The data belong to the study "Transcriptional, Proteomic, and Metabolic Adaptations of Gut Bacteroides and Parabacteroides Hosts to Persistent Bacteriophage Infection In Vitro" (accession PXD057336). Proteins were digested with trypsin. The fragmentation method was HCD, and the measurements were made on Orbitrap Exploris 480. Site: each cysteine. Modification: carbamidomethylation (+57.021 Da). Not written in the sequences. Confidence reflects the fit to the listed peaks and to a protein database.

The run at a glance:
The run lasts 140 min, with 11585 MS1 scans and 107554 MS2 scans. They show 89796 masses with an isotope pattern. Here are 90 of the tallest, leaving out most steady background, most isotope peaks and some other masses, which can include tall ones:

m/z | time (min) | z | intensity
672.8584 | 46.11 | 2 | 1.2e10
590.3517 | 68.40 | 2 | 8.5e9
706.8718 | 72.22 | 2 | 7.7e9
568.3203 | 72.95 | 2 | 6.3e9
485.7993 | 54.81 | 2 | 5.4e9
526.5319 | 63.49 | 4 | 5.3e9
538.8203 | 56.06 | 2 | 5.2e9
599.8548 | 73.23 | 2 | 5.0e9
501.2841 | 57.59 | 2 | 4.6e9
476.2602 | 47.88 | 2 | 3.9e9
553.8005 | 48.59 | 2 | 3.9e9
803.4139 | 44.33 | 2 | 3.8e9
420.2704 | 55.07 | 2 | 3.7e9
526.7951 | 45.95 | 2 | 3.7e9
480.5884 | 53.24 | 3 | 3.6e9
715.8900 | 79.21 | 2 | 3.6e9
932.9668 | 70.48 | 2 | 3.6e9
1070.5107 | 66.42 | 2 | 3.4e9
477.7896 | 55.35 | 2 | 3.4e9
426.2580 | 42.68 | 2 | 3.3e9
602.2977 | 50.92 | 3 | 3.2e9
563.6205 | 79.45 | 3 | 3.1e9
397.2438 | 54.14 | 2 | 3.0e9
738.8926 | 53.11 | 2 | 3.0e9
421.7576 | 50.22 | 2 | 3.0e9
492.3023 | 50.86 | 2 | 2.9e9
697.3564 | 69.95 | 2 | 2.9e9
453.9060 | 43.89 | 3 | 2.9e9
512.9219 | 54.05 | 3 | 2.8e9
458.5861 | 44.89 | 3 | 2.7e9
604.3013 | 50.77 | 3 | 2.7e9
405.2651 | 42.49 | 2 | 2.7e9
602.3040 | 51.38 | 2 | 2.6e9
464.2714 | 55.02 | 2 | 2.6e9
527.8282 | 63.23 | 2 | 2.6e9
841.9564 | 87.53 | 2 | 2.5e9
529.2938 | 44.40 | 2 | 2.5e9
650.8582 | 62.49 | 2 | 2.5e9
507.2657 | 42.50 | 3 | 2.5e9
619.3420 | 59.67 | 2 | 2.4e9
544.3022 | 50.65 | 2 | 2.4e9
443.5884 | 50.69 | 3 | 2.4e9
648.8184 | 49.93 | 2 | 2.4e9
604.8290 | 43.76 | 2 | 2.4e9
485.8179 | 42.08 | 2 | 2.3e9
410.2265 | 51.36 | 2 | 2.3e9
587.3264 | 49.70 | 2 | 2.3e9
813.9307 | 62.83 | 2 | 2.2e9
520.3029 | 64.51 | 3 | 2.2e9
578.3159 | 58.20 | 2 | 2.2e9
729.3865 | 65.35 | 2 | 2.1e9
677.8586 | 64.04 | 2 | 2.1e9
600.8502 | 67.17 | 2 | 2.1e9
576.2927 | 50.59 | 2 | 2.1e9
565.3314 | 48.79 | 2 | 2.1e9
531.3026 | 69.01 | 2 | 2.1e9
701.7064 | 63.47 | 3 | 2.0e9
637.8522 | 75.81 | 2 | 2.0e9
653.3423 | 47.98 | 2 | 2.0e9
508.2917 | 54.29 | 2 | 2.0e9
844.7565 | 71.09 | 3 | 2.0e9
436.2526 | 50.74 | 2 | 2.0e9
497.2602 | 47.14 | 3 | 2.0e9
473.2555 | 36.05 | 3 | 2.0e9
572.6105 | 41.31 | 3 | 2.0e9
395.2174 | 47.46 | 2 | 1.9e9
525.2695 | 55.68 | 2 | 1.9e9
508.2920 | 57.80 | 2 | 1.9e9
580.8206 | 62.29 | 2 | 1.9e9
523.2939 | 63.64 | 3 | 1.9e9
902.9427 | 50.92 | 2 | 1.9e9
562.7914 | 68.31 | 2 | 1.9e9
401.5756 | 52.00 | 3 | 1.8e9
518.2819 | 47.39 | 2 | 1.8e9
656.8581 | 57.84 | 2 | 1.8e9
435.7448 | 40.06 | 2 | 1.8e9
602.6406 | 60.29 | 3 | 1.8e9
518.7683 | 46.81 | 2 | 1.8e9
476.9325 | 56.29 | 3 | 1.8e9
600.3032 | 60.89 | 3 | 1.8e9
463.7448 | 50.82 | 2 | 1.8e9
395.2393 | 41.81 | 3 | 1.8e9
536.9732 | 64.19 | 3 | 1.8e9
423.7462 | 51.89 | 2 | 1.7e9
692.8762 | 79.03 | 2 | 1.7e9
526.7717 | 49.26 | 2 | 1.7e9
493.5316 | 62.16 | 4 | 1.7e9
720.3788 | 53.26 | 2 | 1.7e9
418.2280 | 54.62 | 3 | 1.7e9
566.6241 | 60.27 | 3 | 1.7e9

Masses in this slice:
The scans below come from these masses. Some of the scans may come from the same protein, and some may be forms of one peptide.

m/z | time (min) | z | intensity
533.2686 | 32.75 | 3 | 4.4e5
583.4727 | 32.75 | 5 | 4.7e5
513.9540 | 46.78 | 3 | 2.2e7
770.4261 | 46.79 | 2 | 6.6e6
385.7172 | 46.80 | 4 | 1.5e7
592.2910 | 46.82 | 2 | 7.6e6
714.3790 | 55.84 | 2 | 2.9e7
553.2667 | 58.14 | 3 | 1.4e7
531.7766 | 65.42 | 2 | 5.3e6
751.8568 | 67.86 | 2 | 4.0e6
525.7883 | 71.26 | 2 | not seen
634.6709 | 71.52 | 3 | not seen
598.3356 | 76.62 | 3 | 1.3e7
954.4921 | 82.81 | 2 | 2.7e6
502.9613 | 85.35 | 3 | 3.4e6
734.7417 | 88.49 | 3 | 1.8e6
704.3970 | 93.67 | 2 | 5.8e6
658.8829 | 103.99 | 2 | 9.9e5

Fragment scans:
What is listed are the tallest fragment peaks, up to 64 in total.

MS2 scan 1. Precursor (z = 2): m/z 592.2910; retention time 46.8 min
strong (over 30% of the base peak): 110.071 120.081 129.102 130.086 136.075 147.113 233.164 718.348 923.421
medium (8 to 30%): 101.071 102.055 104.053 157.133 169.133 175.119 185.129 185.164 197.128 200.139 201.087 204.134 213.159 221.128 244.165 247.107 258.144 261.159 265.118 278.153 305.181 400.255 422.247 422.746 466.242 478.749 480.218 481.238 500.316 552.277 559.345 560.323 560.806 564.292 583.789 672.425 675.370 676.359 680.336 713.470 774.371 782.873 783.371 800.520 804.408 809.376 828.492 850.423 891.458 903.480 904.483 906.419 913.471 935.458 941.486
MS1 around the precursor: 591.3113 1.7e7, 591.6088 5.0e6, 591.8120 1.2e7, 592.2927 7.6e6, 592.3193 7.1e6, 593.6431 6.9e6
Marked peaks: y1-H2O at 129.102, imm F at 120.081, y1 at 147.113, a2 at 233.164, y9 at 923.421, imm Y at 136.075, y1-NH3 at 130.086, y6 at 552.277, y8 at 809.376, b2 at 261.159, y5 at 481.238, y2 at 204.134, y7 at 680.336, imm E at 102.055, imm Q at 101.071
ID: FLNEQAGGYGK (99%)
Protein: Lipoprotein, rSAM/lipoprotein system (DW712_12915, A0A414L8R9, Bacteroides intestinalis)

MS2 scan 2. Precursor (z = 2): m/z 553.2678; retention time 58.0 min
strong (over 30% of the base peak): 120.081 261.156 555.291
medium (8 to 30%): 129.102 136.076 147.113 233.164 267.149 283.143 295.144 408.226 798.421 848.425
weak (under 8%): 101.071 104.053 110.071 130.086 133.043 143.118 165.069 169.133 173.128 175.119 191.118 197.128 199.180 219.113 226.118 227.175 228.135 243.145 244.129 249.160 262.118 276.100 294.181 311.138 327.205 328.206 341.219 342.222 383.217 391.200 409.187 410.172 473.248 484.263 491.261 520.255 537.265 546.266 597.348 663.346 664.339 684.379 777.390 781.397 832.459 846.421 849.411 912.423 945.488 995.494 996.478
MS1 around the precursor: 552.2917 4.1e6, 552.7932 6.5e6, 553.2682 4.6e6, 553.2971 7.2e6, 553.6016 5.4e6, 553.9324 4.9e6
Marked peaks: none
ID: no confident match

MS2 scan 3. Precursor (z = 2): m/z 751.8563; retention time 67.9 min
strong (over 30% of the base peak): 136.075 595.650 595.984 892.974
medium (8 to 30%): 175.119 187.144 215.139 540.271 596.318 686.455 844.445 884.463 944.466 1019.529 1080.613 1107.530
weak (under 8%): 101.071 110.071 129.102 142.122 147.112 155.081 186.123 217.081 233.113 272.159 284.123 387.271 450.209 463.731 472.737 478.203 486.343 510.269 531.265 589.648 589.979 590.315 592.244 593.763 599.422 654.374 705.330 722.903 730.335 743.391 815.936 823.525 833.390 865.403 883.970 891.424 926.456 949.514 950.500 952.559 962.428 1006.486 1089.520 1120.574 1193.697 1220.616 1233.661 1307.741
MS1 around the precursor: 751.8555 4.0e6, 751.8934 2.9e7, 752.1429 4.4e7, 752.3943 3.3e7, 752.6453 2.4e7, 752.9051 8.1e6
Marked peaks: none
ID: no peptide assigned

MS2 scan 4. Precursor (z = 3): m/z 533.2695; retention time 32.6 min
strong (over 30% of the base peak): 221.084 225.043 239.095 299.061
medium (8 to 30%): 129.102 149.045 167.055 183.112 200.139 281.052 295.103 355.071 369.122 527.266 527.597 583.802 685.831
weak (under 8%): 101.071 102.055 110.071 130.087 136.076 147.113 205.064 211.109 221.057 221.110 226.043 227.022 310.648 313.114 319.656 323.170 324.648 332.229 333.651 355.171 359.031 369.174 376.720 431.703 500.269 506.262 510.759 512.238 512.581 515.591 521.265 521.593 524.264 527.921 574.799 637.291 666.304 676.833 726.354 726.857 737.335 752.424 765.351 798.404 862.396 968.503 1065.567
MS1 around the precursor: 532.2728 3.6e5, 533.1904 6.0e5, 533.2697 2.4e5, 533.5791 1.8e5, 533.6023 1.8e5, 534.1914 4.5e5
Marked peaks: p-NH3^3 at 527.597, p-H2O^3 at 527.266, y1-H2O at 129.102, y10^2 at 583.802, y12^2 at 685.831, a2 at 200.139, y1 at 147.113, y10-H2O^2 at 574.799, y6^2 at 376.720, y12-H2O^2 at 676.833, y9 at 1065.567, imm E at 102.055, a1 at 101.071, imm Y at 136.076, y8 at 968.503, y13-NH3^2 at 726.857, b13^2 at 726.354, y3 at 332.229, y6 at 752.424, b2-NH3 at 211.109, y1-NH3 at 130.087
ID: QVGM[Oxidation]TPSEYKEGKK (99%)
Protein: histidine kinase (DWX27_08625, A0AAQ0LQS0, Bacteroides intestinalis)

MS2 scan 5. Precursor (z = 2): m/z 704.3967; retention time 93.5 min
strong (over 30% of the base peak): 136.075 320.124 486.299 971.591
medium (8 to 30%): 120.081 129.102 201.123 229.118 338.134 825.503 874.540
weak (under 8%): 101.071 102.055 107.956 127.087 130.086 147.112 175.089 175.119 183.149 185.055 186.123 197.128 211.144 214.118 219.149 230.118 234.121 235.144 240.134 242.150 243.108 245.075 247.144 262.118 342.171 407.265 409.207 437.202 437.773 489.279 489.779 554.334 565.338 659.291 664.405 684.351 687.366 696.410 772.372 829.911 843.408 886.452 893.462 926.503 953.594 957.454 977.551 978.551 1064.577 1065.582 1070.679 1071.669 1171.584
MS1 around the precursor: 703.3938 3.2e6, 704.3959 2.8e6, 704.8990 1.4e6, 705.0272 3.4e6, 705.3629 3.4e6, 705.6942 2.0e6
Marked peaks: y9 at 971.591, imm Y at 136.075, y9^2 at 486.299, b3-H2O at 320.124, b3 at 338.134, y8 at 874.540, y1-H2O at 129.102, imm F at 120.081, a4 at 409.207, y1 at 147.112, y8^2 at 437.773, b4 at 437.202, y6 at 664.405, y5 at 565.338, int. VF-CO at 219.149, int. VF at 247.144, int. PI at 211.144, int. VPPI at 407.265, int. VP at 197.128, int. PPIVF at 554.334, int. PI-CO at 183.149, y1-NH3 at 130.086
ID: SSYVPPIVFTGLK (99%)
Protein: histidine kinase (DWX27_08625, A0AAQ0LQS0, Bacteroides intestinalis)
Apparently also in the isolation window: VNQIGSLTETLNAIEM[Oxidation]AHR (3+, m/z 705.03): y1 at 175.119, b2 at 214.118, y5 at 659.291, y6 at 772.372, y7 at 843.408, y8 at 957.454, y10 at 1171.584

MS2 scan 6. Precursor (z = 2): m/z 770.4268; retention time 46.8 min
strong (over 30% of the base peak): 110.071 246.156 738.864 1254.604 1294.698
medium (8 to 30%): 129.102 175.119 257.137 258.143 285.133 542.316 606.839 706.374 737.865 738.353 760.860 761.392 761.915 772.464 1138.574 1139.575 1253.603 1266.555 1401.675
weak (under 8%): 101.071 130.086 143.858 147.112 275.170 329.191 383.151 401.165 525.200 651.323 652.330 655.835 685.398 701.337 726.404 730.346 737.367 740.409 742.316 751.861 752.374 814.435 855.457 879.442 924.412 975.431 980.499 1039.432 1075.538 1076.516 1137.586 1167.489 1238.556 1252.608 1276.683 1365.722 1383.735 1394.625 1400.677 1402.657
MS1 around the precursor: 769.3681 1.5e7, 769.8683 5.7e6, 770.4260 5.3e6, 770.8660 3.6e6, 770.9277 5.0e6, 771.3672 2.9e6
Marked peaks: y2 at 246.156, b11 at 1294.698, p-NH3^2 at 761.915, y10^2 at 606.839, y1 at 175.119, y9^2 at 542.316, y6 at 685.398, b7 at 855.457, b12 at 1365.722, b11-H2O at 1276.683, y7 at 814.435, y11-NH3^2 at 655.835
ID: VLDELREPVKDAR (99%)
Protein: Lipoprotein, rSAM/lipoprotein system (DW712_12915, A0A414L8R9, Bacteroides intestinalis)

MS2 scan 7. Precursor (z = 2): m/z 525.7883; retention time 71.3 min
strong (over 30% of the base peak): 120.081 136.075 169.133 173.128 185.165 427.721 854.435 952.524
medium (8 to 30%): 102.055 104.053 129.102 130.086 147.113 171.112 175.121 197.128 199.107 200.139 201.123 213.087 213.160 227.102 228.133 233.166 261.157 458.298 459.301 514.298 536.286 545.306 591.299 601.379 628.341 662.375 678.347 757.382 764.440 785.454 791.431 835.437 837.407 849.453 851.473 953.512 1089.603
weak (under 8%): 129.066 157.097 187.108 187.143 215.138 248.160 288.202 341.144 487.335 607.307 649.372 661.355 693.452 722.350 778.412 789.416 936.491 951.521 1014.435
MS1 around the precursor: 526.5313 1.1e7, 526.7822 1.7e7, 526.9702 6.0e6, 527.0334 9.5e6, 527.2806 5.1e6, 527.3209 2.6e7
Marked peaks: none
ID: unidentified

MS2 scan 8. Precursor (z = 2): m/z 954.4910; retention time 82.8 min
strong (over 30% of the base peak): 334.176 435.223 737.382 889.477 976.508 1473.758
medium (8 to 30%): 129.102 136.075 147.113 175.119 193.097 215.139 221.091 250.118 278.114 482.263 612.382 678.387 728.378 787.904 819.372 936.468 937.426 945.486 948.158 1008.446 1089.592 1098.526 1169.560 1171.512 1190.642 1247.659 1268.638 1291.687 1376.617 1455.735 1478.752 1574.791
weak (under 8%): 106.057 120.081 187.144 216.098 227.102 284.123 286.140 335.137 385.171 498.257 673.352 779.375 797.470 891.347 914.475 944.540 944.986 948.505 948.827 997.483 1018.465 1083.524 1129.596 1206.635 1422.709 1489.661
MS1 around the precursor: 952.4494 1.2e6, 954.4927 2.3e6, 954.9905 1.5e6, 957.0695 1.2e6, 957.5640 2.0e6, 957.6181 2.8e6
Marked peaks: y14 at 1473.758, y14^2 at 737.382, y9 at 976.508, b4 at 435.223, b3 at 334.176, y8 at 889.477, p-H2O^2 at 945.486, b2 at 221.091, y12 at 1247.659, y15^2 at 787.904, int. LT at 215.139, y10 at 1089.592, y1-H2O at 129.102, a2 at 193.097, y4 at 482.263, y6 at 678.387, y14-H2O^2 at 728.378, imm Y at 136.075, y15 at 1574.791, y11 at 1190.642, y1 at 147.113, y14-H2O at 1455.735, int. PE at 227.102, imm F at 120.081, int. PEGTI at 498.257, int. PEG at 284.123, int. LT-CO at 187.144, int. TPEG at 385.171
ID: GYLTPEGTISPNPVSFTK (99%)
Protein: histidine kinase (DWX27_08625, A0AAQ0LQS0, Bacteroides intestinalis)

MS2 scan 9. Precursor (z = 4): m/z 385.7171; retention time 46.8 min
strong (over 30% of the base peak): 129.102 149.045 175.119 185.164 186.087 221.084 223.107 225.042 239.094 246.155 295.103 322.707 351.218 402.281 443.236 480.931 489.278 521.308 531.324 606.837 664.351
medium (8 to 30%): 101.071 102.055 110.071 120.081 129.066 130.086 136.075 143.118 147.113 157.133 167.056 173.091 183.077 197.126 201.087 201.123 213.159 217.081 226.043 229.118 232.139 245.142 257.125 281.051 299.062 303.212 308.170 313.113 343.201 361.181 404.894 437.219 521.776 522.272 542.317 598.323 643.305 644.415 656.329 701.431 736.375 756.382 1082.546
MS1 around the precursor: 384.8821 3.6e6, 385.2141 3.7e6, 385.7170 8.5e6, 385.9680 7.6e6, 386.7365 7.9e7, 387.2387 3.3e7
The same neutral mass as scan 6, at another charge and at about the same time. Recurring here: scan 6's y1, y2, y9^2 and y10^2.
Marked peaks: y11^2 at 664.351, y2 at 246.155, y12^3 at 480.931, y11^3 at 443.236, y1 at 175.119, a2 at 185.164, y10^2 at 606.837, y4 at 489.278, y9^2 at 542.317, y3 at 361.181, y6^2 at 343.201, y10-NH3^2 at 598.323, y10^3 at 404.894, imm E at 102.055, b2 at 213.159, y4^2 at 245.142
ID: VLDELREPVKDAR (99%)
Protein: Lipoprotein, rSAM/lipoprotein system (DW712_12915, A0A414L8R9, Bacteroides intestinalis)

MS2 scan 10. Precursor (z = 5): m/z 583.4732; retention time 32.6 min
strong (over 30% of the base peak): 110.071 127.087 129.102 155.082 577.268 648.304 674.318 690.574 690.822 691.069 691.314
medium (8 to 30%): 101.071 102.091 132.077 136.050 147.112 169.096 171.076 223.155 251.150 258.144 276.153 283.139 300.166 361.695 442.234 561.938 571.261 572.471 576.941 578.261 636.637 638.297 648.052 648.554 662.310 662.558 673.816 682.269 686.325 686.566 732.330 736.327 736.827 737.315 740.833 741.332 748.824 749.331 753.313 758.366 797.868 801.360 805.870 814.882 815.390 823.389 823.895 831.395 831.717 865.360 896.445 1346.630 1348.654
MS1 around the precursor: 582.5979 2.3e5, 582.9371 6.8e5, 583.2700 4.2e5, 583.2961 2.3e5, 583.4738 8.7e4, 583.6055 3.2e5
Marked peaks: none
ID: no peptide assigned

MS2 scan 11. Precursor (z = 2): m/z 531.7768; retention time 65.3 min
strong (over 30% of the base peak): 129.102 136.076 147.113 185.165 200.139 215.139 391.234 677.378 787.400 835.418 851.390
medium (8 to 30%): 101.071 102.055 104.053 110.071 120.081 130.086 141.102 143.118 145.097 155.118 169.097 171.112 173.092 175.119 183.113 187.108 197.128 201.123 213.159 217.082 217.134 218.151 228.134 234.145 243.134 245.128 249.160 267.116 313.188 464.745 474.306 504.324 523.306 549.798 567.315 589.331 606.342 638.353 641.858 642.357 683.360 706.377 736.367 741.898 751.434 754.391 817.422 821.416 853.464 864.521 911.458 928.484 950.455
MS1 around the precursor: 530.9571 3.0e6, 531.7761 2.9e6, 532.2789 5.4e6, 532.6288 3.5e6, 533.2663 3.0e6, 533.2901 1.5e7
Marked peaks: a2 at 200.139, y1-H2O at 129.102, y3 at 391.234, y7 at 835.418, y1 at 147.113, imm F at 120.081, b2 at 228.134, y6 at 706.377, imm E at 102.055, y1-NH3 at 130.086
ID: NIESDIPFK (98%)
Protein: histidine kinase (DWX27_08625, A0AAQ0LQS0, Bacteroides intestinalis)

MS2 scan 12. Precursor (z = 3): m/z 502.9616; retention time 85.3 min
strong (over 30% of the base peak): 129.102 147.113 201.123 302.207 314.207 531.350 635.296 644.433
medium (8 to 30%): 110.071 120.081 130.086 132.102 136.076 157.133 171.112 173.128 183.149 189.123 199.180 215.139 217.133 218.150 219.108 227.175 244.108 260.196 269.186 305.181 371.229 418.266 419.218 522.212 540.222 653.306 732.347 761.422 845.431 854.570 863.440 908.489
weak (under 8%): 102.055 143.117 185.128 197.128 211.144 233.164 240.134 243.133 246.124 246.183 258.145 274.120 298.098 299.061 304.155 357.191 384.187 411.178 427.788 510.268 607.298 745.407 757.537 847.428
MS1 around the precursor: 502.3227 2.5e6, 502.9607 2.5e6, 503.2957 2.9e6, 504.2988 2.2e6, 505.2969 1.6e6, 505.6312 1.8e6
Marked peaks: y2-NH3 at 201.123, b5-H2O at 635.296, y6-NH3^2 at 314.207, y6 at 644.433, y5 at 531.350, y1-H2O at 129.102, y1 at 147.113, y4 at 418.266, y3 at 305.181, b5 at 653.306, b7-H2O at 845.431, b4-H2O at 522.212, a2 at 215.139, int. IP-CO at 183.149, y8 at 854.570, int. II at 227.175, b4 at 540.222, y1-NH3 at 130.086, int. II-CO at 199.180, imm H at 110.071, b7 at 863.440, y2 at 218.150, b6-H2O at 732.347, y8^2 at 427.788, int. IC at 274.120, a1 at 102.055, int. CH at 298.098, int. IC-CO at 246.124, int. IP at 211.144, b2 at 243.133, int. ICH at 411.178
ID: EICHIPIILLSAK (99%)
Protein: histidine kinase (DWX27_08625, A0AAQ0LQS0, Bacteroides intestinalis)

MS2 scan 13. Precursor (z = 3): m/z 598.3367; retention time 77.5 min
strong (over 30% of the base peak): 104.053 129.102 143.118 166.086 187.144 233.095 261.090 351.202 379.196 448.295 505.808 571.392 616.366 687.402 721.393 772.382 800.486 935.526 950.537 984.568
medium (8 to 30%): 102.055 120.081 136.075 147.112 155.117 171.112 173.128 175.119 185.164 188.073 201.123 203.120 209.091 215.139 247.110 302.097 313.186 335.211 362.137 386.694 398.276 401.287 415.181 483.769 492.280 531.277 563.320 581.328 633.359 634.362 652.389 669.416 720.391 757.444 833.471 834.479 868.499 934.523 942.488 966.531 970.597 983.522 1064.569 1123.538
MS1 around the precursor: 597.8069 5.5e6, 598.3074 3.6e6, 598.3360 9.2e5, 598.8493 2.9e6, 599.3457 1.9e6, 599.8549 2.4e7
Marked peaks: none
ID: no reliable match

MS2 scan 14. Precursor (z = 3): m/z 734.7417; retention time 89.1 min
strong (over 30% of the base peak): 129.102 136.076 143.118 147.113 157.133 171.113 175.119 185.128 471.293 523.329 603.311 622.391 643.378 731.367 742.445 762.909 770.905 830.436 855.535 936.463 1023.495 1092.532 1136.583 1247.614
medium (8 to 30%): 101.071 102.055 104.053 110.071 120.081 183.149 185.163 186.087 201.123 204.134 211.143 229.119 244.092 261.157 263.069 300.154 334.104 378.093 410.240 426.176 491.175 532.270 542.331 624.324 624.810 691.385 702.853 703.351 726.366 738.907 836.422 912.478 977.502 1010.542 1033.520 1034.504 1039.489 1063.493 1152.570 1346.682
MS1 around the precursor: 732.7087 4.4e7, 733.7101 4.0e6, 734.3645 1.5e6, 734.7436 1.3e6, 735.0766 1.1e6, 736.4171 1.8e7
Marked peaks: none
ID: unknown
Some peaks fit a peptide that may have been co-isolated: AIEEYKEGLVDVIVTAPINK (3+, m/z 734.41): y1 at 147.113, b2 at 185.128, y2 at 261.157, y4 at 471.293, y5 at 542.331, y6 at 643.378, y7 at 742.445, y8 at 855.535, b9 at 1033.520, b11 at 1247.614, b12 at 1346.682

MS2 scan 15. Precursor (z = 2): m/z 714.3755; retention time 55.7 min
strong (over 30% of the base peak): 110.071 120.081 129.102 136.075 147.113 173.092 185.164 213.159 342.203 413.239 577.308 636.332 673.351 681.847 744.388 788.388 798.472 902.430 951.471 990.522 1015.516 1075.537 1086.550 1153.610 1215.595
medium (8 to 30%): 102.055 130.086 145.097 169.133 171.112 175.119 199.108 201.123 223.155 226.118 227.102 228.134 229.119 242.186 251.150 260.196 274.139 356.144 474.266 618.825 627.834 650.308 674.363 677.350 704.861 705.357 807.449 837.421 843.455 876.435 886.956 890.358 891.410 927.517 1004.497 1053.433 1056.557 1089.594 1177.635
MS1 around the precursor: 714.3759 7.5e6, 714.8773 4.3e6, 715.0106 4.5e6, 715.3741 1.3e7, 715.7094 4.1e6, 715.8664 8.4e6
Marked peaks: y8 at 902.430, a2 at 185.164, y11 at 1215.595, b2 at 213.159, y9 at 1015.516, y7 at 788.388, y10 at 1086.550, b4 at 413.239, b3 at 342.203, y1 at 175.119, imm E at 102.055, y4 at 474.266
ID: VIEAINGQEGLER (99%)
Protein: histidine kinase (DWX27_08625, A0AAQ0LQS0, Bacteroides intestinalis)
Apparently also in the isolation window: VSGM[Oxidation]AAEGGNYVFVAPDKEGK (3+, m/z 714.67): y1 at 147.113, y6 at 673.351, y7 at 744.388, y8 at 843.455, y9 at 990.522, b11 at 1053.433, y10 at 1089.594

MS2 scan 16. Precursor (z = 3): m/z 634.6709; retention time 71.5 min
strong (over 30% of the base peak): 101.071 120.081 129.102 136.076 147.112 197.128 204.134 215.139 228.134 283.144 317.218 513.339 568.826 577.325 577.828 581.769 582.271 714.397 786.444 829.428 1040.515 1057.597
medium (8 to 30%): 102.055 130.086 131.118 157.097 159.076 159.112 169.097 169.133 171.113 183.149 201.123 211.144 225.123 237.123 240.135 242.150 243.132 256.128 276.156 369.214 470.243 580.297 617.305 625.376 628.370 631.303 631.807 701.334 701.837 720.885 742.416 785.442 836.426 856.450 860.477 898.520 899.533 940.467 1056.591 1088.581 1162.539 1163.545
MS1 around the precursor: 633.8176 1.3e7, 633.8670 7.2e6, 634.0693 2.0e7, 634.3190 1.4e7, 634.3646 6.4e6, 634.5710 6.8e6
Marked peaks: y1-H2O at 129.102, y1 at 147.112, imm Q at 101.071, y7 at 860.477, y9 at 1088.581, y1-NH3 at 130.086, b2 at 242.150, b2-NH3 at 225.123, imm E at 102.055
ID: IQGASQDLDIDDLKELK at M+1 (75%)
Protein: histidine kinase (DWX27_08625, A0AAQ0LQS0, Bacteroides intestinalis), if the peptide is right

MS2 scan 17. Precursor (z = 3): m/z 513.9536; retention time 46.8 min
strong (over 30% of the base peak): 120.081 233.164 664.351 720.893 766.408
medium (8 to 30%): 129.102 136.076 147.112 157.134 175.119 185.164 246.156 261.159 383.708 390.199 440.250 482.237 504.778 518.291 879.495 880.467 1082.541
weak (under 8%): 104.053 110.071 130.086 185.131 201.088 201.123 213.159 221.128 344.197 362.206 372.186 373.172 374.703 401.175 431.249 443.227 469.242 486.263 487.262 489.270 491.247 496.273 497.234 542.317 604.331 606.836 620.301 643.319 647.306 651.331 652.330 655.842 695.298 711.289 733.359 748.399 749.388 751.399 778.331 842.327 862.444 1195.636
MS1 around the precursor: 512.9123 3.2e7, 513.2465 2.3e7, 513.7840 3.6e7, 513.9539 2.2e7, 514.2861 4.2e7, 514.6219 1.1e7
The same neutral mass as scan 6, in a different charge state and at about the same time. Recurring here: scan 6's y1, y2, y9^2 and y10^2.
Marked peaks: y11^2 at 664.351, y12^2 at 720.893, a2 at 185.164, y2 at 246.156, int. PVKD at 440.250, y1 at 175.119, y10^2 at 606.836, b2 at 213.159, y9^2 at 542.317, y11-NH3^2 at 655.842, y10-NH3 at 1195.636
ID: VLDELREPVKDAR (99%)
Protein: Lipoprotein, rSAM/lipoprotein system (DW712_12915, A0A414L8R9, Bacteroides intestinalis)
Apparently also in the isolation window: FLTFKQDK (2+, m/z 513.78): y1 at 147.112, b2 at 261.159, b3 at 362.206, y3 at 390.199, y4 at 518.291, y6 at 766.408, y7 at 879.495

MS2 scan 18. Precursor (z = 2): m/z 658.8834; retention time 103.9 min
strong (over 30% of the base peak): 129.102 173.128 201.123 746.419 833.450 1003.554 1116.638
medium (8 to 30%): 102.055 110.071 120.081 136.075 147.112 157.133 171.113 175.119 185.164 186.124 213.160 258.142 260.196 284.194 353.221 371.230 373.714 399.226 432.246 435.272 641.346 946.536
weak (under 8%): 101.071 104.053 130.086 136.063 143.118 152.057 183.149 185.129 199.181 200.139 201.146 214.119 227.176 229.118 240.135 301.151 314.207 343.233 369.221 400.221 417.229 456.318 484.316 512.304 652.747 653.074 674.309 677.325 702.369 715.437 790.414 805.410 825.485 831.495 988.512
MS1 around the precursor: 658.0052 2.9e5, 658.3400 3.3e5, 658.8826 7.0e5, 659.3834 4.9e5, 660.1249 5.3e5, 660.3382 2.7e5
Marked peaks: y9 at 1003.554, y7 at 833.450, a2 at 173.128, y6 at 746.419, b2 at 201.123, y10 at 1116.638, b4 at 371.230, y8 at 946.536, imm F at 120.081, y1 at 175.119, b4-H2O at 353.221, int. IG at 171.113, y6^2 at 373.714, int. IIG at 284.194, y3 at 435.272, int. II-CO at 199.181, int. IG-CO at 143.118, a4 at 343.233, int. II at 227.176, y7^2 at 417.229, b3 at 314.207, a5 at 456.318, b5 at 484.316
ID: SIIGLSPVDFIR (99%)
Protein: histidine kinase (DWX27_08625, A0AAQ0LQS0, Bacteroides intestinalis)

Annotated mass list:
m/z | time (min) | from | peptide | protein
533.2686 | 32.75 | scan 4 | QVGM[Oxidation]TPSEYKEGKK | histidine kinase (A0AAQ0LQS0)
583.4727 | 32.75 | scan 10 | unknown | -
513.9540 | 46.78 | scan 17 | VLDELREPVKDAR | Lipoprotein, rSAM/lipoprotein system (A0A414L8R9)
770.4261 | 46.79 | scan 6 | VLDELREPVKDAR | Lipoprotein, rSAM/lipoprotein system (A0A414L8R9)
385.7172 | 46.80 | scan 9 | VLDELREPVKDAR | Lipoprotein, rSAM/lipoprotein system (A0A414L8R9)
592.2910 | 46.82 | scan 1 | FLNEQAGGYGK | Lipoprotein, rSAM/lipoprotein system (A0A414L8R9)
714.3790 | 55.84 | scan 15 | VIEAINGQEGLER | histidine kinase (A0AAQ0LQS0)
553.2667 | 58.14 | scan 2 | unknown | -
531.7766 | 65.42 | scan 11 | NIESDIPFK | histidine kinase (A0AAQ0LQS0)
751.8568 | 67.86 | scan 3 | unknown | -
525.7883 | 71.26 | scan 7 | unknown | -
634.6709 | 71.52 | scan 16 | IQGASQDLDIDDLKELK at M+1 (uncertain) | histidine kinase (A0AAQ0LQS0), if the peptide is right
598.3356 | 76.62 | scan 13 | unknown | -
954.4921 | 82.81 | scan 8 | GYLTPEGTISPNPVSFTK | histidine kinase (A0AAQ0LQS0)
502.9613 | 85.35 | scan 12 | EICHIPIILLSAK | histidine kinase (A0AAQ0LQS0)
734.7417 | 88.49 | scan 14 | unknown | -
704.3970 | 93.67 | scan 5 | SSYVPPIVFTGLK | histidine kinase (A0AAQ0LQS0)
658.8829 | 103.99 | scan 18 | SIIGLSPVDFIR | histidine kinase (A0AAQ0LQS0)

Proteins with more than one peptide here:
- Scans 1, 6, 9 and 17: 2 peptides of Lipoprotein, rSAM/lipoprotein system (DW712_12915, A0A414L8R9, Bacteroides intestinalis). These scans cover residues 57-69 and 100-110 of its 157 residues.
- Scans 4, 5, 8, 11, 12, 15 and 18: 7 peptides of histidine kinase (DWX27_08625, A0AAQ0LQS0, Bacteroides intestinalis). These scans cover residues 211-219, 471-488, 767-779, 1215-1227, 1259-1271, 1387-1398 and 1438-1451 of its 1451 residues. Scan 16 may belong here too.